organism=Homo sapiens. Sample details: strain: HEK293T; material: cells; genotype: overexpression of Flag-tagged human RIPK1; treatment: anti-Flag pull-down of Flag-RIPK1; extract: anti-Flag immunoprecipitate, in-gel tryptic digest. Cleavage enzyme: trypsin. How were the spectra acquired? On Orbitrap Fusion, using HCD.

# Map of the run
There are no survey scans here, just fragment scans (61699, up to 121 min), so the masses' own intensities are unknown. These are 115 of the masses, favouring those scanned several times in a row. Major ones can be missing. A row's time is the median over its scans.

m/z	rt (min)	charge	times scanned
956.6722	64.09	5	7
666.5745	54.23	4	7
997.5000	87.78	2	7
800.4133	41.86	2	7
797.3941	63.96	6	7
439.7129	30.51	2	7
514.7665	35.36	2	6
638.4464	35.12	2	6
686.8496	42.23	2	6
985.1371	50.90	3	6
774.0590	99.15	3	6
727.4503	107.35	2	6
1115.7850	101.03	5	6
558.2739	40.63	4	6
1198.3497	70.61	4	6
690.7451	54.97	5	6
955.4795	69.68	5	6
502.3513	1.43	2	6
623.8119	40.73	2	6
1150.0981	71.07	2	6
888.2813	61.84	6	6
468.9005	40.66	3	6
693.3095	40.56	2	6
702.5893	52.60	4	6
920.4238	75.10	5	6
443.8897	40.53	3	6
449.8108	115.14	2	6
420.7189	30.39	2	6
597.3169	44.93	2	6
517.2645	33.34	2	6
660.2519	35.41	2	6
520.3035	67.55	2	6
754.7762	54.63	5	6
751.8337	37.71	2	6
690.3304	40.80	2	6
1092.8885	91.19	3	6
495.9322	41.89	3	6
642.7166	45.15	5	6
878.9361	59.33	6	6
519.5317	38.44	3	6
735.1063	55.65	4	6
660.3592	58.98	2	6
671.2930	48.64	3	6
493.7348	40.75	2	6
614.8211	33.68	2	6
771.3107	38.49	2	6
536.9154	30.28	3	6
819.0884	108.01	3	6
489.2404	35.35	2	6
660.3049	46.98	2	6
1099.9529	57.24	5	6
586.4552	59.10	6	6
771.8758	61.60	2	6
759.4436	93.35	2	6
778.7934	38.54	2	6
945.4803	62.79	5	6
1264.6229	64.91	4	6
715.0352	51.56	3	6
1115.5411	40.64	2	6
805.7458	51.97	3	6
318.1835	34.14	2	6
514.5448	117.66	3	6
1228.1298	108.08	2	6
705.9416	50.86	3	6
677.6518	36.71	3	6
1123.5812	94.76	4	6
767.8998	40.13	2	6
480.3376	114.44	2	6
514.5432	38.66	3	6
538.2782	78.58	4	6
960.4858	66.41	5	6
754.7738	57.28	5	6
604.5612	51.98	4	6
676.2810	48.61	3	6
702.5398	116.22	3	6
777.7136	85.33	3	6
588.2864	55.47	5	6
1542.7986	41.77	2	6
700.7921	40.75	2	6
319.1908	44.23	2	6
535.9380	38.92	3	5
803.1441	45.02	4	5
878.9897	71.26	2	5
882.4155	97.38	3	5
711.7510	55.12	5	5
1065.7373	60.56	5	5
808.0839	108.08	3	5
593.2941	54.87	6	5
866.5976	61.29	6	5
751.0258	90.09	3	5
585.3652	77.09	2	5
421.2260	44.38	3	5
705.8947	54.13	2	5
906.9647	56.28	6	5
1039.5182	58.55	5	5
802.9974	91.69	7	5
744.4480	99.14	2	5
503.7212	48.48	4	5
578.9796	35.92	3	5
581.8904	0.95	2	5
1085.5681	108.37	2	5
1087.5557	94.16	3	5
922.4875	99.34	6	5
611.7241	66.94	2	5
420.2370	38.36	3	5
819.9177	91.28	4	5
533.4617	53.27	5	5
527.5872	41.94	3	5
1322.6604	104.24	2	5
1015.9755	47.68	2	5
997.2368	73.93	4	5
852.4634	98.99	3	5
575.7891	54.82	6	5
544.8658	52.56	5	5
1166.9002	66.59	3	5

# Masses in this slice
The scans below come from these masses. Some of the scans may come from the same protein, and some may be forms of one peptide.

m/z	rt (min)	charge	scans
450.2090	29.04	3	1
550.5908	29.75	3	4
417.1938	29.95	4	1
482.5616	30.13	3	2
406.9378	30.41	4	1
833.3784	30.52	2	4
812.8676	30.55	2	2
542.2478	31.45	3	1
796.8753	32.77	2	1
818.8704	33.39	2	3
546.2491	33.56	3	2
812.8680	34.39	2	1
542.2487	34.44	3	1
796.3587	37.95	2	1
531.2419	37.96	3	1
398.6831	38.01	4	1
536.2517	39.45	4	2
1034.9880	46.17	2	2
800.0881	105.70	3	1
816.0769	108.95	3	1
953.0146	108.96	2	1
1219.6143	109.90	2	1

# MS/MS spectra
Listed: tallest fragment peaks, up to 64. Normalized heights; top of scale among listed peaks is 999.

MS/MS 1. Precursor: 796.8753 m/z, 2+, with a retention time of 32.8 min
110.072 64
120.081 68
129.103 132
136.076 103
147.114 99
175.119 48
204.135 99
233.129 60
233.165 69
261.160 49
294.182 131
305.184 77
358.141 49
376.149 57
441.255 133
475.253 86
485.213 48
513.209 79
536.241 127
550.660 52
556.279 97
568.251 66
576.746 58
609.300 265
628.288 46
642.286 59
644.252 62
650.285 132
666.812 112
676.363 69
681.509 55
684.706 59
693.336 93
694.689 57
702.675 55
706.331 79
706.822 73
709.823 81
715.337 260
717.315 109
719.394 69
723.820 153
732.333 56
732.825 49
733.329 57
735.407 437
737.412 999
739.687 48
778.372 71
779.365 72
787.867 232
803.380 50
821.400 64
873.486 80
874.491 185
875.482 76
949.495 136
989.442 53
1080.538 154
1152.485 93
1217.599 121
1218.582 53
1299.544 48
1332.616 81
Shortlist:
1. YPDHMKQHDFFK, 0.99
Peak labels: 110.072 = immonium H, 120.081 = immonium F, 129.103 = y1-H2O, 136.076 = immonium Y, 147.114 = y1, 233.129 = a2, 294.182 = y2, 358.141 = b3-H2O, 376.149 = b3, 441.255 = y3, 475.253 = y7(2+), 485.213 = a4, 513.209 = b4, 556.279 = y4, 576.746 = b9(2+), 609.300 = y9(2+), 644.252 = b5, 650.285 = b10(2+), 666.812 = y10(2+), 693.336 = y5, 706.331 = y11-H2O(2+), 706.822 = y11-NH3(2+), 715.337 = y11(2+), 723.820 = b11(2+), 787.867 = prec-H2O(2+), 803.380 = y6-H2O, 821.400 = y6, 949.495 = y7, 1080.538 = y8, 1152.485 = b9, 1217.599 = y9, 1299.544 = b10, 1332.616 = y10

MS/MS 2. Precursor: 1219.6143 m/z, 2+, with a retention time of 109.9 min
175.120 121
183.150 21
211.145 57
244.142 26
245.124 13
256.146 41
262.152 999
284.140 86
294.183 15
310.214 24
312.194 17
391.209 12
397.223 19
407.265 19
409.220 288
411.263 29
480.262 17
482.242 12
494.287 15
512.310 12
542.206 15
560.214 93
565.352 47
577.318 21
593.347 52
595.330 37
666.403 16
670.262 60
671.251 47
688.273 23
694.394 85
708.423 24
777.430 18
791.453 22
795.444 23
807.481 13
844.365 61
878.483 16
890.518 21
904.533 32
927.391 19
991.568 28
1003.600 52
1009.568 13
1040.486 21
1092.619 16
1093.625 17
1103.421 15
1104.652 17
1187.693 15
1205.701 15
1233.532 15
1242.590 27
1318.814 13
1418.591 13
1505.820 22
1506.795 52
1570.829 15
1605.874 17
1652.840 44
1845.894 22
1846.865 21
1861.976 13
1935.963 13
Shortlist:
1. LPVPWPTLVTTFSYGVQ(-17.03)C(+57.02)FSR, 0.65
Peak labels: 175.120 = y1, 183.150 = a2, 211.145 = b2, 244.142 = y2-H2O, 245.124 = y2-NH3, 256.146 = internal PW-CO, 262.152 = y2, 284.140 = internal PW, 294.183 = internal PVP, 310.214 = b3, 312.194 = internal PTL, 391.209 = y3-H2O, 407.265 = b4, 409.220 = y3, 411.263 = internal PTLV, 480.262 = internal PVPW, 482.242 = internal PWPT, 512.310 = internal PTLVT, 565.352 = a5, 577.318 = internal PVPWP, 593.347 = b5, 595.330 = internal PWPTL, 694.394 = internal PWPTLV, 791.453 = b7, 904.533 = b8, 1003.600 = b9, 1104.652 = b10, 1187.693 = b11-H2O, 1205.701 = b11, 1233.532 = y10, 1845.894 = y16

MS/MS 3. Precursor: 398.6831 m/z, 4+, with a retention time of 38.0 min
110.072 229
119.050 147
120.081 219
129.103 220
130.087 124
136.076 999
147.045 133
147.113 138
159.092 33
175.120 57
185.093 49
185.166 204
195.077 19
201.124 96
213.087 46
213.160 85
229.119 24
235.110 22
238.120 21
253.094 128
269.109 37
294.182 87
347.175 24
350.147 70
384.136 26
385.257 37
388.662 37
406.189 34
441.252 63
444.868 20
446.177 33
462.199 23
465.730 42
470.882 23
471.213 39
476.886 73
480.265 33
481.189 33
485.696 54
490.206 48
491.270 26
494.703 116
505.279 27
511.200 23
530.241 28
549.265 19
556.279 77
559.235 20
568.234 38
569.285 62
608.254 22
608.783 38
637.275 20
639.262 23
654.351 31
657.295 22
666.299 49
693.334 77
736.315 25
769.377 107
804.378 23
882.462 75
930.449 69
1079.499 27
Compared with scan 1, the neutral mass is about 1.03 Da lighter. The peaks in common include scan 1's y1, y2, y3, y4 and y5. Moved by the same mass, divided by the ion's charge: scan 1's y8 to 1079.499, y9(2+) to 608.783, y10(2+) to 666.299.
Shortlist:
1. YPDHM(+15.99)KQ(-17.03)HDFFK, 0.70
Peak labels: 110.072 = immonium H, 120.081 = immonium F, 129.103 = y1-H2O, 130.087 = y1-NH3, 136.076 = immonium Y, 147.113 = y1, 185.093 = internal PD-CO, 213.087 = internal PD, 253.094 = internal DH, 294.182 = y2, 347.175 = y5(2+), 350.147 = internal PDH, 406.189 = y9(3+), 441.252 = y3, 476.886 = y11(3+), 556.279 = y4, 608.783 = y9(2+), 657.295 = y10-H2O(2+), 666.299 = y10(2+), 693.334 = y5, 736.315 = internal PDHM(+15.99)KQ(-17.03), 804.378 = y6, 1079.499 = y8

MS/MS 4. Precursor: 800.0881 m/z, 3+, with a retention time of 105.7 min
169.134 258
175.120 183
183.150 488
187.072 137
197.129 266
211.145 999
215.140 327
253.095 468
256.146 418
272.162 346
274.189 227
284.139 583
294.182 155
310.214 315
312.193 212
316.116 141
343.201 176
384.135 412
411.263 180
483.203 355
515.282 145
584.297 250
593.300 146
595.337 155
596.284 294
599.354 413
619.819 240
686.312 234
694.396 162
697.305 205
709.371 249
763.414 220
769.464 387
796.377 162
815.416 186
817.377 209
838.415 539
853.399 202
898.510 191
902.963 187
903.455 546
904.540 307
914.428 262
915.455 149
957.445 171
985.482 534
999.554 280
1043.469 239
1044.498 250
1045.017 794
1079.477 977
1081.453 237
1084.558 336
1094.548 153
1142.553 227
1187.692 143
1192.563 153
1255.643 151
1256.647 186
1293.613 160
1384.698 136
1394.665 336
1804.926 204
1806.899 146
Shortlist:
1. LPVPWPTLVTTFSYGVQCFSR, 0.55
Peak labels: 175.120 = y1, 183.150 = a2, 211.145 = b2, 294.182 = internal PVP, 310.214 = b3, 312.193 = internal PTL, 411.263 = internal PTLV, 694.396 = internal PWPTLV, 796.377 = y7, 903.455 = y16(2+), 904.540 = b8, 1045.017 = y18(2+), 1094.548 = y19(2+), 1187.692 = b11-H2O

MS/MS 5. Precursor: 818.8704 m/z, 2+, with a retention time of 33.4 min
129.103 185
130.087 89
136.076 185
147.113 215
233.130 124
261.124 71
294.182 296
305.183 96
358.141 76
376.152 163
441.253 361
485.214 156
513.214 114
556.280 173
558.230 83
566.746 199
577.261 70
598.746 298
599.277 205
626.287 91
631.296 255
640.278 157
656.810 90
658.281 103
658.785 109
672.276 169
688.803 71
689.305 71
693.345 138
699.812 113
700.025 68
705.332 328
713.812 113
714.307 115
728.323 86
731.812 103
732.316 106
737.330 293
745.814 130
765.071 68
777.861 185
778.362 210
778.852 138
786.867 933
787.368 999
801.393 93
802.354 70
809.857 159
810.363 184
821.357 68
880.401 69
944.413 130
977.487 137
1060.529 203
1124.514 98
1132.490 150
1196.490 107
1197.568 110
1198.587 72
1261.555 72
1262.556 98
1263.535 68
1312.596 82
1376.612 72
Compared with scan 1, this peptide measures about 43.99 Da heavier. Shared peaks include scan 1's b3, b4, y1, y2, y3, y4 and y5. Moved by the same mass, divided by the ion's charge: scan 1's b9 to 1196.490, b9(2+) to 598.746, b10(2+) to 672.276, b11(2+) to 745.814, y8 to 1124.514.
Shortlist:
1. YPDHM(+15.99)K(+27.99)QHDFFK, 0.90
Peak labels: 129.103 = y1-H2O, 130.087 = y1-NH3, 136.076 = immonium Y, 147.113 = y1, 233.130 = a2, 261.124 = b2, 294.182 = y2, 358.141 = b3-H2O, 376.152 = b3, 441.253 = y3, 485.214 = a4, 513.214 = b4, 556.280 = y4, 598.746 = b9(2+), 631.296 = y9(2+), 656.810 = y10-CH4SO(2+), 672.276 = b10(2+), 688.803 = y10(2+), 689.305 = y10(2+) 13C, 693.345 = y5, 705.332 = y11-CH4SO(2+), 728.323 = y11-H2O(2+), 737.330 = y11(2+), 745.814 = b11(2+), 786.867 = prec-CH4SO(2+), 787.368 = prec-CH4SO(2+) 13C, 809.857 = prec-H2O(2+), 810.363 = prec-NH3(2+), 880.401 = b7-CH4SO, 977.487 = y7, 1060.529 = y8-CH4SO, 1124.514 = y8, 1132.490 = b9-CH4SO, 1196.490 = b9, 1376.612 = y10

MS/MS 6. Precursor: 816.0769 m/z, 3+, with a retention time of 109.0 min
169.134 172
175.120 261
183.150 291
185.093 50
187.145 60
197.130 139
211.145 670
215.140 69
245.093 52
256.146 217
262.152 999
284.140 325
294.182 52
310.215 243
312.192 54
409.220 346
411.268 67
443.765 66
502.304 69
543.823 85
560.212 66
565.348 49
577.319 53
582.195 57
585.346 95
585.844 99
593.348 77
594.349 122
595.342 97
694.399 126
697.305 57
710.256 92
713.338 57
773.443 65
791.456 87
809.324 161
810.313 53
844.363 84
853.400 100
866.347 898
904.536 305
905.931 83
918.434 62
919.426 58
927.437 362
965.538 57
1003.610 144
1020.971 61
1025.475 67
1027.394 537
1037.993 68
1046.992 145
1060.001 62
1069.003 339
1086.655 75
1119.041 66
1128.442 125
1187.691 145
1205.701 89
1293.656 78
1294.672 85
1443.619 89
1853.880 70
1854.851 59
Shortlist:
1. LPVPWPTLVTTFSYGVQC(+47.98)FSR, 0.90
Peak labels: 169.134 = internal PV-CO, 175.120 = y1, 183.150 = a2, 187.145 = internal TL-CO, 197.130 = internal PV, 211.145 = b2, 215.140 = internal TL, 256.146 = internal PW-CO, 262.152 = y2, 284.140 = internal PW, 294.182 = internal PVP, 310.215 = b3, 312.192 = internal PTL, 409.220 = y3, 560.212 = y4, 577.319 = internal PVPWP, 593.348 = b5, 694.399 = internal PWPTLV, 773.443 = b7-H2O, 791.456 = b7, 844.363 = y7, 904.536 = b8, 918.434 = y16-H2O(2+), 927.437 = y16(2+), 1003.610 = b9, 1060.001 = y18-H2O(2+), 1069.003 = y18(2+), 1086.655 = b10-H2O, 1187.691 = b11-H2O, 1205.701 = b11, 1443.619 = y12, 1853.880 = y16

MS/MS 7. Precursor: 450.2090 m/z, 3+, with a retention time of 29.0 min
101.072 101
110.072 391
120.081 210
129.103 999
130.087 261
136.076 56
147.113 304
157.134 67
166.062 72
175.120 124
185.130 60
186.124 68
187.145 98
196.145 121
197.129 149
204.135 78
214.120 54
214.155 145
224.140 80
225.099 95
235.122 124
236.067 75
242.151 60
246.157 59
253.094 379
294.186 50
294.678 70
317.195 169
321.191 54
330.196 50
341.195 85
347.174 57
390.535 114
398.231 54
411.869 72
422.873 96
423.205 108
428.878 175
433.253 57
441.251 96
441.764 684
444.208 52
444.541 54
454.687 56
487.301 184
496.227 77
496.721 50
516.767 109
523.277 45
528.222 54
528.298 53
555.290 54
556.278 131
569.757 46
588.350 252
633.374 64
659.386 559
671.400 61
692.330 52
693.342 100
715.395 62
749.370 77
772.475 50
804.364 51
Against scan 1, the neutral mass is about 244.13 Da lighter. The peaks in common include that scan's y1, y2, y3, y4 and y5. Shifted by that mass, divided by the ion's charge: that scan's b9(2+) to 454.687 (b7(2+) here).
Shortlist:
1. DHM(+15.99)KQHDFFK, 0.99
Peak labels: 101.072 = immonium Q, 110.072 = immonium H, 120.081 = immonium F, 129.103 = y1-H2O, 130.087 = y1-NH3, 147.113 = y1, 225.099 = a2, 253.094 = b2, 294.186 = y2, 347.174 = y5(2+), 411.869 = y9(3+), 428.878 = prec-CH4SO(3+), 441.251 = y3, 444.208 = prec-H2O(3+), 444.541 = prec-NH3(3+), 454.687 = b7(2+), 528.222 = b4, 556.278 = y4, 693.342 = y5, 804.364 = y6-NH3

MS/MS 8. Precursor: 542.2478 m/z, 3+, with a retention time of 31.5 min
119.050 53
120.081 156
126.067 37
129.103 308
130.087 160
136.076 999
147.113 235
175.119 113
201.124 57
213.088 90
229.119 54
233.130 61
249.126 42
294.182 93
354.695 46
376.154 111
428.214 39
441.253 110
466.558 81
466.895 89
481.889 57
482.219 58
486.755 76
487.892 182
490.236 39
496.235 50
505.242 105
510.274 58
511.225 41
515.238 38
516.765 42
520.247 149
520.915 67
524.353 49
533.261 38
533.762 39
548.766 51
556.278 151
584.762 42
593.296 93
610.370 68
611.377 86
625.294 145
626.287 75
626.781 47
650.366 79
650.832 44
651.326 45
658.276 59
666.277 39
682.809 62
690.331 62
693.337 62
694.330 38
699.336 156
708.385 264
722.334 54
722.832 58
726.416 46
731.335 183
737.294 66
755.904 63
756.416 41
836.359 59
Relative to scan 5, the neutral mass is about 12.00 Da lighter. Shared peaks include that scan's b3, y1, y2, y3, y4 and y5. Moved by the same mass, divided by the ion's charge: that scan's b10(2+) to 666.277, y9(2+) to 625.294, y10(2+) to 682.809, y11(2+) to 731.335.
Shortlist:
1. YPDH(+15.99)M(+15.99)KQHDFFK, 0.90
Peak labels: 120.081 = immonium F, 129.103 = y1-H2O, 130.087 = y1-NH3, 136.076 = immonium Y, 147.113 = y1, 213.088 = internal PD, 233.130 = a2, 294.182 = y2, 376.154 = b3, 441.253 = y3, 487.892 = y11(3+), 516.765 = y8-CH4SO(2+), 520.915 = prec-CH4SO(3+), 548.766 = y8(2+), 556.278 = y4, 593.296 = y9-CH4SO(2+), 625.294 = y9(2+), 666.277 = b10(2+), 682.809 = y10(2+), 693.337 = y5, 699.336 = y11-CH4SO(2+), 722.334 = y11-H2O(2+), 722.832 = y11-H2O(2+) 13C, 731.335 = y11(2+)

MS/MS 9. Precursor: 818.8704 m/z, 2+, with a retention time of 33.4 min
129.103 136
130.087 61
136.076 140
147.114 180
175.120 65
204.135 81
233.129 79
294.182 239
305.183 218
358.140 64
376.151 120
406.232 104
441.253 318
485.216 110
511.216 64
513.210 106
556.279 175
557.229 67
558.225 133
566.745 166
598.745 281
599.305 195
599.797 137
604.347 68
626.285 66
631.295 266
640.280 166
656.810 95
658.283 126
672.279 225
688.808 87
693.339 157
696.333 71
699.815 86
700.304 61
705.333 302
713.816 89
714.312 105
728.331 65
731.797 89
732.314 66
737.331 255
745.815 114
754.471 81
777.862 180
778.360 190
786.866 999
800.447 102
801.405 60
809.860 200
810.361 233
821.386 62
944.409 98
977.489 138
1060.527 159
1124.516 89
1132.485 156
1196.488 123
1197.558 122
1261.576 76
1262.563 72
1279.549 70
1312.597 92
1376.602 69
The same precursor as scan 5 and at about the same time. Recurring here: that scan's y4, y5, y7, y8, y9(2+), y10, y10(2+) and y11(2+).
Shortlist:
1. YPDHM(+15.99)K(+27.99)QHDFFK, 0.90
Peak labels: 129.103 = y1-H2O, 130.087 = y1-NH3, 136.076 = immonium Y, 147.114 = y1, 233.129 = a2, 294.182 = y2, 358.140 = b3-H2O, 376.151 = b3, 441.253 = y3, 485.216 = a4, 513.210 = b4, 556.279 = y4, 598.745 = b9(2+), 631.295 = y9(2+), 656.810 = y10-CH4SO(2+), 672.279 = b10(2+), 688.808 = y10(2+), 693.339 = y5, 705.333 = y11-CH4SO(2+), 728.331 = y11-H2O(2+), 737.331 = y11(2+), 745.815 = b11(2+), 786.866 = prec-CH4SO(2+), 809.860 = prec-H2O(2+), 810.361 = prec-NH3(2+), 821.386 = y6, 977.489 = y7, 1060.527 = y8-CH4SO, 1124.516 = y8, 1132.485 = b9-CH4SO, 1196.488 = b9, 1261.576 = y9, 1279.549 = b10-CH4SO, 1376.602 = y10

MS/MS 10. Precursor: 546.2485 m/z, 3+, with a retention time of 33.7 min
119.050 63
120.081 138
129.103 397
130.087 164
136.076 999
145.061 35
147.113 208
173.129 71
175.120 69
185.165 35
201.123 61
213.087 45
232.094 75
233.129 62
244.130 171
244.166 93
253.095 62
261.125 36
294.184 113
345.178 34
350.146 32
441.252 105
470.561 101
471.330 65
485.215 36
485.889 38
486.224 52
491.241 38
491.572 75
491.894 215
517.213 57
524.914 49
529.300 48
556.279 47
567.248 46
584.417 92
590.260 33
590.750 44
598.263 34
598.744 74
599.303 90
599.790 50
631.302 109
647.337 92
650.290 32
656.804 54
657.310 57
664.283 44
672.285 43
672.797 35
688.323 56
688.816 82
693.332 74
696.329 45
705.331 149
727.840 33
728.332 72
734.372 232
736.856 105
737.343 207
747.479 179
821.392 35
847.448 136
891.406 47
Same neutral mass as scan 5, in a different charge state and at about the same time. Shared peaks include scan 5's y1, y2, y3, y4, y5, y9(2+), y10(2+) and y11(2+).
Shortlist:
1. YPDHM(+15.99)K(+27.99)QHDFFK, 0.85
Peak labels: 120.081 = immonium F, 129.103 = y1-H2O, 130.087 = y1-NH3, 136.076 = immonium Y, 147.113 = y1, 213.087 = internal PD, 233.129 = a2, 253.095 = internal DH, 261.125 = b2, 294.184 = y2, 350.146 = internal PDH, 441.252 = y3, 491.894 = y11(3+), 524.914 = prec-CH4SO(3+), 556.279 = y4, 598.744 = b9(2+), 631.302 = y9(2+), 672.285 = b10(2+), 688.816 = y10(2+), 693.332 = y5, 728.332 = y11-H2O(2+), 737.343 = y11(2+), 821.392 = y6

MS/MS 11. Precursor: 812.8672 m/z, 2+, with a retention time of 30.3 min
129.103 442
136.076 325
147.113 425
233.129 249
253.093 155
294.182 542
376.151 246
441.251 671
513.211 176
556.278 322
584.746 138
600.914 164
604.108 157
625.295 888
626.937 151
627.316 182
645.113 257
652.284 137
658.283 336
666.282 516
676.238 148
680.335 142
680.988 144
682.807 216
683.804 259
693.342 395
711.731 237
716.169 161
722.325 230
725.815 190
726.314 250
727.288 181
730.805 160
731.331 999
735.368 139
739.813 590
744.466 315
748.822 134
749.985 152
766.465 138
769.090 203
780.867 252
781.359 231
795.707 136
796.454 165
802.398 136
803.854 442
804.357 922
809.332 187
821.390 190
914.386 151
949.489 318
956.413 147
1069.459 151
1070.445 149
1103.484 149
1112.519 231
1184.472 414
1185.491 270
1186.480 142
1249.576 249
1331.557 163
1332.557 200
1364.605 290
Against scan 1, this peptide measures about 31.98 Da heavier. Shared peaks include that scan's b4, y1, y2, y3, y4, y5, y6 and y7. Moved by the same mass, divided by the ion's charge: that scan's b5 to 676.238, b9 to 1184.472, b10 to 1331.557, b10(2+) to 666.282, b11(2+) to 739.813.
Shortlist:
1. YPDHM(+31.99)KQHDFFK, 0.90
Peak labels: 129.103 = y1-H2O, 136.076 = immonium Y, 147.113 = y1, 233.129 = a2, 253.093 = internal DH, 294.182 = y2, 376.151 = b3, 441.251 = y3, 513.211 = b4, 556.278 = y4, 625.295 = y9(2+), 666.282 = b10(2+), 676.238 = b5, 682.807 = y10(2+), 693.342 = y5, 722.325 = y11-H2O(2+), 730.805 = b11-H2O(2+), 731.331 = y11(2+), 739.813 = b11(2+), 803.854 = prec-H2O(2+), 804.357 = prec-NH3(2+), 821.390 = y6, 914.386 = b7-H2O, 949.489 = y7, 1069.459 = b8, 1112.519 = y8, 1184.472 = b9, 1249.576 = y9, 1331.557 = b10, 1332.557 = b10 13C, 1364.605 = y10

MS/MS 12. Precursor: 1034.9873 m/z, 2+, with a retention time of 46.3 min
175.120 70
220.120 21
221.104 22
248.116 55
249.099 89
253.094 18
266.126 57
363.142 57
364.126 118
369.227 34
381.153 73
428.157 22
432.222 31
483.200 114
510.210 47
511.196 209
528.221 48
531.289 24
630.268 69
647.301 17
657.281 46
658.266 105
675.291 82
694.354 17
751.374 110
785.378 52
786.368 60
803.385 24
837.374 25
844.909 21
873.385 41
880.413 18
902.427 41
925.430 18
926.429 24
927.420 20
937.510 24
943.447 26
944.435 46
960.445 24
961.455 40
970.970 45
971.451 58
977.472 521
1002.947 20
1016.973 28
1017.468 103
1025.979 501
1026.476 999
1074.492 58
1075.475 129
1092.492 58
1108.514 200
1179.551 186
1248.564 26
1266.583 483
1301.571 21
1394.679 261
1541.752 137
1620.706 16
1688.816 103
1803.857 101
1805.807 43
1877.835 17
Shortlist:
1. QHDFFKSAMPEGYVQER, 0.99
Peak labels: 175.120 = y1, 248.116 = b2-H2O, 249.099 = b2-NH3, 253.094 = internal HD, 266.126 = b2, 363.142 = b3-H2O, 364.126 = b3-NH3, 381.153 = b3, 432.222 = y3, 510.210 = b4-H2O, 511.196 = b4-NH3, 528.221 = b4, 531.289 = y4, 647.301 = a5, 657.281 = b5-H2O, 658.266 = b5-NH3, 675.291 = b5, 694.354 = y5, 751.374 = y6, 785.378 = b6-H2O, 803.385 = b6, 844.909 = y14(2+), 873.385 = b7-NH3, 880.413 = y7, 902.427 = y15(2+), 943.447 = b8-H2O, 944.435 = b8-NH3, 960.445 = y8-NH3, 961.455 = b8, 977.472 = y8, 1025.979 = prec-H2O(2+), 1026.476 = prec-NH3(2+), 1074.492 = b9-H2O, 1075.475 = b9-NH3, 1092.492 = b9, 1108.514 = y9, 1179.551 = y10, 1248.564 = y11-H2O, 1266.583 = y11, 1301.571 = b11-NH3, 1394.679 = y12, 1541.752 = y13, 1620.706 = b14-NH3, 1688.816 = y14, 1803.857 = y15, 1877.835 = b16-NH3

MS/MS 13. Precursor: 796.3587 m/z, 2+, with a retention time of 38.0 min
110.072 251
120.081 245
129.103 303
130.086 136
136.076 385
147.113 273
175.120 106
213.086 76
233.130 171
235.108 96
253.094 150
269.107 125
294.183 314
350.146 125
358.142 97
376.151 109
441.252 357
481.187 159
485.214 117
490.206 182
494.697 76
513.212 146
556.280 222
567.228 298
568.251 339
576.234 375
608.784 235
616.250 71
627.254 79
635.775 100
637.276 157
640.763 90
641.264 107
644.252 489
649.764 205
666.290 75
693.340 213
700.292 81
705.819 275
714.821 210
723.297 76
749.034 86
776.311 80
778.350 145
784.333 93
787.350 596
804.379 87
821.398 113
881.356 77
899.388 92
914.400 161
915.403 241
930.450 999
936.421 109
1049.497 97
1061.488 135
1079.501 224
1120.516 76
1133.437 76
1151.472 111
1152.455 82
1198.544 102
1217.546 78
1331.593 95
Against scan 8, the neutral mass is about 33.02 Da lighter. Shared peaks include scan 8's b3, y1, y2, y3, y4 and y5. Moved by the same mass, divided by the ion's charge: that scan's b10(2+) to 649.764, y9(2+) to 608.784, y10(2+) to 666.290, y11(2+) to 714.821.
Shortlist:
1. YPDHM(+15.99)KQ(-17.03)HDFFK, 0.65
Peak labels: 110.072 = immonium H, 120.081 = immonium F, 129.103 = y1-H2O, 130.086 = y1-NH3, 136.076 = immonium Y, 147.113 = y1, 213.086 = internal PD, 233.130 = a2, 253.094 = internal DH, 294.183 = y2, 350.146 = internal PDH, 358.142 = b3-H2O, 376.151 = b3, 441.252 = y3, 485.214 = a4, 513.212 = b4, 556.280 = y4, 567.228 = b9-H2O(2+), 576.234 = b9(2+), 608.784 = y9(2+), 640.763 = b10-H2O(2+), 641.264 = b10-NH3(2+), 649.764 = b10(2+), 666.290 = y10(2+), 693.340 = y5, 705.819 = y11-H2O(2+), 714.821 = y11(2+), 723.297 = b11(2+), 787.350 = prec-H2O(2+), 804.379 = y6, 881.356 = b7-H2O, 899.388 = b7, 1061.488 = y8-H2O, 1079.501 = y8, 1133.437 = b9-H2O, 1151.472 = b9, 1198.544 = y9-H2O, 1331.593 = y10

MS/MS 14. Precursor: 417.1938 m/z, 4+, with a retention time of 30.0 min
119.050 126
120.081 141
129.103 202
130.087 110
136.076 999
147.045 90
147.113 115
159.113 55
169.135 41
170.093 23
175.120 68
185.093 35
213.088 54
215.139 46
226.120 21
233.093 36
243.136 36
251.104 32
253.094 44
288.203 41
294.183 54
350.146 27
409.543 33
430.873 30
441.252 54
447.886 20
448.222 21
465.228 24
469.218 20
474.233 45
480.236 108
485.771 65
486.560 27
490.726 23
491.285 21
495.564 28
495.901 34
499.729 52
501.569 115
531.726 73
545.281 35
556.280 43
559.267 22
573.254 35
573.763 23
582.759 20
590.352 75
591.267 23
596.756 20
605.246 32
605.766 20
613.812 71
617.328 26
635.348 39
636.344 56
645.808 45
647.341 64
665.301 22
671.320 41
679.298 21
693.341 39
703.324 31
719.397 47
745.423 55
Shortlist:
1. YPDHM(+15.99)K(+57.02)QHDFFK, 0.35
2. YPDH(+57.02)M(+15.99)KQHDFFK, 0.30
Peak labels, assuming the first: 120.081 = immonium F, 129.103 = y1-H2O, 130.087 = y1-NH3, 136.076 = immonium Y, 147.113 = y1, 185.093 = internal PD-CO, 213.088 = internal PD, 253.094 = internal DH, 294.183 = y2, 350.146 = internal PDH, 430.873 = y9(3+), 441.252 = y3, 469.218 = y10(3+), 501.569 = y11(3+), 556.280 = y4, 613.812 = y9-CH4SO(2+), 645.808 = y9(2+), 671.320 = y10-CH4SO(2+), 693.341 = y5, 703.324 = y10(2+)

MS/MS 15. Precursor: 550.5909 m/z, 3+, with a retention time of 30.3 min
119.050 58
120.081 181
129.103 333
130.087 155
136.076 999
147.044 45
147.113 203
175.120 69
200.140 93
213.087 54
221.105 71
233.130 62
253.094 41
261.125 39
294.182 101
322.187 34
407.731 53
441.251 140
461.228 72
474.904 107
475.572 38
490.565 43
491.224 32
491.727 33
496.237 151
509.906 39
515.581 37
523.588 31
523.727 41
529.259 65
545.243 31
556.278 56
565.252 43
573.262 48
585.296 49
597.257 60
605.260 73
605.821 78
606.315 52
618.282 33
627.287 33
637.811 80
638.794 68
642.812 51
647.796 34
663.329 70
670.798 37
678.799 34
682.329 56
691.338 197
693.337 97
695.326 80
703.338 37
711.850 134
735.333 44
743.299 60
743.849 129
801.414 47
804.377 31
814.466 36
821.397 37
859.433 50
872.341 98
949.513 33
Shortlist:
1. YPDHMK(+57.02)QHDFFK, 0.40
2. YPDH(+57.02)MKQHDFFK, 0.30
Peak labels, assuming the first: 120.081 = immonium F, 129.103 = y1-H2O, 130.087 = y1-NH3, 136.076 = immonium Y, 147.113 = y1, 213.087 = internal PD, 233.130 = a2, 253.094 = internal DH, 261.125 = b2, 294.182 = y2, 441.251 = y3, 496.237 = y11(3+), 556.278 = y4, 605.260 = b9(2+), 637.811 = y9(2+), 678.799 = b10(2+), 693.337 = y5, 695.326 = y10(2+), 735.333 = y11-NH3(2+), 743.849 = y11(2+), 804.377 = y6-NH3, 821.397 = y6

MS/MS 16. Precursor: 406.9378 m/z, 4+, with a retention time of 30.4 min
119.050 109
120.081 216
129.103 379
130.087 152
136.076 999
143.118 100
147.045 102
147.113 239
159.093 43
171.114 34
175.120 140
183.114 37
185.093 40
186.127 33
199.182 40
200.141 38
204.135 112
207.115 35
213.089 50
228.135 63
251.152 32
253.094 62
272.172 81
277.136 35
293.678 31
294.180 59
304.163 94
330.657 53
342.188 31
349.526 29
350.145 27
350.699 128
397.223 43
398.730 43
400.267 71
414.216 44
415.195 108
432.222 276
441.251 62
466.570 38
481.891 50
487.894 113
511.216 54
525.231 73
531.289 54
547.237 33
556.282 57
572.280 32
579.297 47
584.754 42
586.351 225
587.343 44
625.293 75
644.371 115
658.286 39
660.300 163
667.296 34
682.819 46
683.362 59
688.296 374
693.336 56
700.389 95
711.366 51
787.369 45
Same neutral mass as scan 11, in a different charge state and at about the same time. Shared peaks include scan 11's y1, y2, y3, y4, y5, y9(2+) and y10(2+).
Shortlist:
1. YPDHM(+31.99)KQHDFFK, 0.85
Peak labels: 120.081 = immonium F, 129.103 = y1-H2O, 130.087 = y1-NH3, 136.076 = immonium Y, 147.113 = y1, 294.180 = y2, 350.145 = internal PDH, 441.251 = y3, 487.894 = y11(3+), 556.282 = y4, 625.293 = y9(2+), 682.819 = y10(2+), 693.336 = y5

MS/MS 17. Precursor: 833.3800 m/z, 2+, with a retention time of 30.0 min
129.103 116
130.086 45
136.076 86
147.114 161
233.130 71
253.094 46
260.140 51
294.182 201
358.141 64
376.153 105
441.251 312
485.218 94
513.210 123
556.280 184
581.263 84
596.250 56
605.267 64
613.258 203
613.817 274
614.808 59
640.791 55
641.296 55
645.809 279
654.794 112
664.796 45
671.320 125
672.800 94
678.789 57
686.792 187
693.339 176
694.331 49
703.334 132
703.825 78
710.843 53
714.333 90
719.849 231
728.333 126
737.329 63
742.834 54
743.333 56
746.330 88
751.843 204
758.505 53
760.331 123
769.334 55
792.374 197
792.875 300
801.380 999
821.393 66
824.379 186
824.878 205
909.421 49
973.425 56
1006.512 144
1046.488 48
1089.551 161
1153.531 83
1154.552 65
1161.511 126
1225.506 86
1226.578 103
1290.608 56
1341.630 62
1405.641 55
Relative to scan 8, this peptide measures about 41.02 Da heavier. Shared peaks include scan 8's b3, y1, y2, y3, y4 and y5. Shifted by that mass, divided by the ion's charge: that scan's b10(2+) to 686.792, y9(2+) to 645.809, y11(2+) to 751.843.
Shortlist:
1. YPDHM(+15.99)K(+57.02)QHDFFK, 0.90
Peak labels: 129.103 = y1-H2O, 130.086 = y1-NH3, 136.076 = immonium Y, 147.114 = y1, 233.130 = a2, 253.094 = internal DH, 294.182 = y2, 358.141 = b3-H2O, 376.153 = b3, 441.251 = y3, 485.218 = a4, 513.210 = b4, 556.280 = y4, 596.250 = b5-CH4SO, 613.258 = b9(2+), 645.809 = y9(2+), 686.792 = b10(2+), 693.339 = y5, 719.849 = y11-CH4SO(2+), 742.834 = y11-H2O(2+), 743.333 = y11-NH3(2+), 751.843 = y11(2+), 760.331 = b11(2+), 801.380 = prec-CH4SO(2+), 821.393 = y6, 824.379 = prec-H2O(2+), 824.878 = prec-NH3(2+), 909.421 = b7-CH4SO, 973.425 = b7, 1006.512 = y7, 1046.488 = b8-CH4SO, 1089.551 = y8-CH4SO, 1161.511 = b9-CH4SO, 1225.506 = b9, 1290.608 = y9, 1341.630 = y10-CH4SO, 1405.641 = y10

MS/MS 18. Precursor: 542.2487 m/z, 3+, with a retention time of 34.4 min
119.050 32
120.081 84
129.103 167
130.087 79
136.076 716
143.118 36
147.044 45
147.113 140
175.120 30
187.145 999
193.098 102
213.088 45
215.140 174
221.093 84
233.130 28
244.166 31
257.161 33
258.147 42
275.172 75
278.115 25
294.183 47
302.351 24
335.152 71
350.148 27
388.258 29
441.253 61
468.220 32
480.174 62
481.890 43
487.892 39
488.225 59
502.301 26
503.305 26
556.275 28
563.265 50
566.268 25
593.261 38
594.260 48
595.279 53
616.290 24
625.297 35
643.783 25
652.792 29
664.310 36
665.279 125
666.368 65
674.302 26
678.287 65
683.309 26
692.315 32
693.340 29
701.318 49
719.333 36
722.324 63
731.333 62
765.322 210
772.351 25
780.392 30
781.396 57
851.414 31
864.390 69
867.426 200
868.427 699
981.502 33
The same neutral mass as scan 16, at another charge, but 4 min later. Recurring here: scan 16's y1, y2, y3, y4, y5, y9(2+) and y11(3+).
Shortlist:
1. YPDHM(+31.99)KQHDFFK, 0.70
Peak labels: 120.081 = immonium F, 129.103 = y1-H2O, 130.087 = y1-NH3, 136.076 = immonium Y, 147.113 = y1, 233.130 = a2, 294.183 = y2, 350.148 = internal PDH, 441.253 = y3, 487.892 = y11(3+), 488.225 = y11(3+) 13C, 556.275 = y4, 616.290 = y9-H2O(2+), 625.297 = y9(2+), 674.302 = y10-NH3(2+), 693.340 = y5, 731.333 = y11(2+)

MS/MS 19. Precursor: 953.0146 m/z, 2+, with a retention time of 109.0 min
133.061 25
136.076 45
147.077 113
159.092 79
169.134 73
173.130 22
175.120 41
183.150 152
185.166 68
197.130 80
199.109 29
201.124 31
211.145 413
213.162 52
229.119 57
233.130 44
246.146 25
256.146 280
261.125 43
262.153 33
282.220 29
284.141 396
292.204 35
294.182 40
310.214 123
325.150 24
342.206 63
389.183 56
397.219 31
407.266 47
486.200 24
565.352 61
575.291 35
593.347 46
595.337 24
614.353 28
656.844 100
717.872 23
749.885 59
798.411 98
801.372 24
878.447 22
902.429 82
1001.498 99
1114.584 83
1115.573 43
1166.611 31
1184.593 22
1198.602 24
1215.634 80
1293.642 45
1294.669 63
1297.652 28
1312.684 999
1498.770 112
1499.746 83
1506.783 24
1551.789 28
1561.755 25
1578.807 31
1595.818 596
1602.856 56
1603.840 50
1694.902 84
Compared with scan 6, this peptide measures about 541.19 Da lighter. Shared peaks include scan 6's b2, b3 and b5. Moved by the same mass: scan 6's y12 to 902.429 (y8 here), y16 to 1312.684 (y12 here).
Shortlist:
1. LPVPWPTLVTTFSYGVQ, 0.99
Peak labels: 136.076 = immonium Y, 147.077 = y1, 159.092 = immonium W, 169.134 = internal PV-CO, 173.130 = internal VT-CO, 183.150 = a2, 185.166 = internal LV-CO, 197.130 = internal PV, 199.109 = internal PT, 201.124 = internal VT, 211.145 = b2, 213.162 = internal LV, 229.119 = y2-NH3, 246.146 = y2, 256.146 = internal PW-CO, 282.220 = a3, 284.141 = internal PW, 292.204 = b3-H2O, 294.182 = internal PVP, 310.214 = b3, 407.266 = b4, 565.352 = a5, 593.347 = b5, 902.429 = y8, 1001.498 = y9, 1114.584 = y10, 1198.602 = y11-NH3, 1215.634 = y11, 1294.669 = y12-H2O, 1312.684 = y12, 1498.770 = y13, 1595.818 = y14, 1602.856 = b14

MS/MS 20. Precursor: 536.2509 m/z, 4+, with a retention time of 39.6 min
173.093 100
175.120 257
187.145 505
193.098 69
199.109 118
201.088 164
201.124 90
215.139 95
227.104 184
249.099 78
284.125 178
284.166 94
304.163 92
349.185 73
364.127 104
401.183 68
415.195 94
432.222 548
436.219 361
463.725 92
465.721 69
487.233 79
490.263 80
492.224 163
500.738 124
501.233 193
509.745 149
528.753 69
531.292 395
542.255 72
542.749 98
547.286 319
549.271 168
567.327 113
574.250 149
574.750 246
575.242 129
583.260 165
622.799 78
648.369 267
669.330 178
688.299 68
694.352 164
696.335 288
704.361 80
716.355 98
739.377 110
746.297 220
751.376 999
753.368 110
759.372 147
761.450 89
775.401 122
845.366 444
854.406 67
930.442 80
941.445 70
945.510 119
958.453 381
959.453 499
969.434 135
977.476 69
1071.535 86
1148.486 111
Against scan 12, the neutral mass is about 73.01 Da heavier. Shared peaks include that scan's y1, y3, y4, y5, y6 and y8.
Shortlist:
1. QHDFFK(+57.02)SAM(+15.99)PEGYVQER, 0.65
Peak labels: 175.120 = y1, 249.099 = b2-NH3, 284.125 = internal PEG, 304.163 = y2, 364.127 = b3-NH3, 415.195 = y3-NH3, 432.222 = y3, 500.738 = b8-H2O(2+), 501.233 = b8-NH3(2+), 509.745 = b8(2+), 531.292 = y4, 574.250 = b9-H2O(2+), 574.750 = b9-NH3(2+), 583.260 = b9(2+), 694.352 = y5, 751.376 = y6, 977.476 = y8, 1148.486 = b9-NH3

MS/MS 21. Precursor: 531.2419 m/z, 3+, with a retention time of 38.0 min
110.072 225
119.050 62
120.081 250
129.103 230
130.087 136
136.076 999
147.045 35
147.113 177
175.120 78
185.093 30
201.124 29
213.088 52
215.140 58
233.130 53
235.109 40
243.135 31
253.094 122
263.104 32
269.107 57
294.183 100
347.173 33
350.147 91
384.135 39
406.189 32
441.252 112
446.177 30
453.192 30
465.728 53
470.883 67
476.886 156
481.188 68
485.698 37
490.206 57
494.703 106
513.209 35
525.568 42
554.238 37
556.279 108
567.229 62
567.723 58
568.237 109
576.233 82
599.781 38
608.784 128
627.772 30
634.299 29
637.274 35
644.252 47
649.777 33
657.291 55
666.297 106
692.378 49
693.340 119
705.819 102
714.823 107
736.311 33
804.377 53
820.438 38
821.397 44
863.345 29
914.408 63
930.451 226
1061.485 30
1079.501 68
Compared with scan 8, the neutral mass is about 33.02 Da lighter. Recurring here: that scan's y1, y2, y3, y4 and y5. Moved by the same mass, divided by the ion's charge: that scan's b10(2+) to 649.777, y9(2+) to 608.784, y10(2+) to 666.297, y11(2+) to 714.823, y11(3+) to 476.886.
Shortlist:
1. YPDHM(+15.99)KQ(-17.03)HDFFK, 0.70
Peak labels: 110.072 = immonium H, 120.081 = immonium F, 129.103 = y1-H2O, 130.087 = y1-NH3, 136.076 = immonium Y, 147.113 = y1, 185.093 = internal PD-CO, 213.088 = internal PD, 233.130 = a2, 235.109 = internal DF-CO, 253.094 = internal DH, 263.104 = internal DF, 294.183 = y2, 347.173 = y5(2+), 350.147 = internal PDH, 406.189 = y9(3+), 441.252 = y3, 476.886 = y11(3+), 513.209 = b4, 525.568 = prec-NH3(3+), 556.279 = y4, 567.229 = b9-H2O(2+), 567.723 = b9-NH3(2+), 576.233 = b9(2+), 599.781 = y9-H2O(2+), 608.784 = y9(2+), 634.299 = y10-CH4SO(2+), 649.777 = b10(2+), 657.291 = y10-H2O(2+), 666.297 = y10(2+), 693.340 = y5, 705.819 = y11-H2O(2+), 714.823 = y11(2+), 736.311 = internal PDHM(+15.99)KQ(-17.03), 804.377 = y6, 1061.485 = y8-H2O, 1079.501 = y8

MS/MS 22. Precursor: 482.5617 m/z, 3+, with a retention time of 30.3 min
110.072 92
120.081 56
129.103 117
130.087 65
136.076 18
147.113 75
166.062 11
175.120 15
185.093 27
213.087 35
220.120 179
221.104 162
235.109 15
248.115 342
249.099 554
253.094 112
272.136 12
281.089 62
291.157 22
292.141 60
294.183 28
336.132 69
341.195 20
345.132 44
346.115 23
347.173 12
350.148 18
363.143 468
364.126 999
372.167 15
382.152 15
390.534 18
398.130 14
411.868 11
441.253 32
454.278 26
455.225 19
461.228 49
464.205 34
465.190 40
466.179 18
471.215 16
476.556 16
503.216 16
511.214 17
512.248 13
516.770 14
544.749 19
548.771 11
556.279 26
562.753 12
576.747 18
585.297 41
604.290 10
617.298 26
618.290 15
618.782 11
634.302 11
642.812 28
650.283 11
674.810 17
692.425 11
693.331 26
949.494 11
Compared with scan 7, this peptide measures about 97.06 Da heavier. Recurring here: scan 7's y1, y2, y3, y4, y5, y5(2+) and y9(3+). Moved by the same mass, divided by the ion's charge: scan 7's b2 to 350.148 (b3 here), b7(2+) to 503.216 (b8(2+) here).
Shortlist:
1. PDHM(+15.99)KQHDFFK, 0.99
Peak labels: 110.072 = immonium H, 120.081 = immonium F, 129.103 = y1-H2O, 130.087 = y1-NH3, 147.113 = y1, 185.093 = a2, 213.087 = b2, 249.099 = b4(2+), 294.183 = y2, 347.173 = y5(2+), 350.148 = b3, 411.868 = y9(3+), 441.253 = y3, 461.228 = prec-CH4SO(3+), 476.556 = prec-H2O(3+), 503.216 = b8(2+), 516.770 = y8-CH4SO(2+), 548.771 = y8(2+), 556.279 = y4, 576.747 = b9(2+), 585.297 = y9-CH4SO(2+), 617.298 = y9(2+), 642.812 = y10-CH4SO(2+), 650.283 = b10(2+), 674.810 = y10(2+), 693.331 = y5, 949.494 = y7

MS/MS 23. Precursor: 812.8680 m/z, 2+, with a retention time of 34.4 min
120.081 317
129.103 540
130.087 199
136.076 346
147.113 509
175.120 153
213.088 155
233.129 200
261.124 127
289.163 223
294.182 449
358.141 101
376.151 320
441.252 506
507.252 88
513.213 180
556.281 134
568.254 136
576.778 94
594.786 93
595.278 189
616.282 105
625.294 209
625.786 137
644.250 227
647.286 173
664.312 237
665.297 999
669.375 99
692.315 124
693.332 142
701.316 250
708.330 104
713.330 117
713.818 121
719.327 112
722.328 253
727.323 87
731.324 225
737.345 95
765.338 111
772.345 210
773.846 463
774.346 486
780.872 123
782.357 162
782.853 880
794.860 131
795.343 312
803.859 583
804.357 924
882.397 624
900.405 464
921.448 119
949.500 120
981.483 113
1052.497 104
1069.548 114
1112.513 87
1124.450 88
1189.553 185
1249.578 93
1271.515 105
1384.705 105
Shortlist: no peptide assigned

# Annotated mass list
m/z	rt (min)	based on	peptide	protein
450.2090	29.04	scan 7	DHM(+15.99)KQHDFFK	GFP
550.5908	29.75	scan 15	YPDHMK(+57.02)QHDFFK (only a guess)	GFP, if the peptide is right
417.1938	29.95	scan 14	YPDHM(+15.99)K(+57.02)QHDFFK (only a guess)	GFP, if the peptide is right
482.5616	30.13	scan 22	PDHM(+15.99)KQHDFFK	GFP
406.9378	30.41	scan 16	YPDHM(+31.99)KQHDFFK	GFP
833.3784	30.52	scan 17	YPDHM(+15.99)K(+57.02)QHDFFK	GFP
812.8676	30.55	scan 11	YPDHM(+31.99)KQHDFFK	GFP
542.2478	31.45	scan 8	YPDH(+15.99)M(+15.99)KQHDFFK	GFP
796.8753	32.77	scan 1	YPDHMKQHDFFK	GFP
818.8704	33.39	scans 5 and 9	YPDHM(+15.99)K(+27.99)QHDFFK	GFP
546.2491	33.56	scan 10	YPDHM(+15.99)K(+27.99)QHDFFK	GFP
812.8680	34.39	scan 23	no label	-
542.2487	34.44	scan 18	YPDHM(+31.99)KQHDFFK (uncertain)	GFP, if the peptide is right
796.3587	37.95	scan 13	YPDHM(+15.99)KQ(-17.03)HDFFK (uncertain)	GFP, if the peptide is right
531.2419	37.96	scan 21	YPDHM(+15.99)KQ(-17.03)HDFFK (uncertain)	GFP, if the peptide is right
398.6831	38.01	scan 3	YPDHM(+15.99)KQ(-17.03)HDFFK (uncertain)	GFP, if the peptide is right
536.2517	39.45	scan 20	QHDFFK(+57.02)SAM(+15.99)PEGYVQER (uncertain)	GFP, if the peptide is right
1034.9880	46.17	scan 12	QHDFFKSAMPEGYVQER	GFP
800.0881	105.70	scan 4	LPVPWPTLVTTFSYGVQCFSR (uncertain)	GFP, if the peptide is right
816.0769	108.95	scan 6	LPVPWPTLVTTFSYGVQC(+47.98)FSR	GFP
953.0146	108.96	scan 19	LPVPWPTLVTTFSYGVQ	GFP
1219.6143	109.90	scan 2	LPVPWPTLVTTFSYGVQ(-17.03)C(+57.02)FSR (uncertain)	GFP, if the peptide is right

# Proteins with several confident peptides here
- Scans 1, 5, 6, 7, 8, 9, 10, 11, 12, 16, 17, 19 and 22: 6 peptides of Green fluorescent protein (GFP, P42212, Aequorea victoria). These scans cover residues 53-96 of its 238 residues. Scans 2, 3, 4, 13, 14, 15, 18, 20 and 21 may belong here too.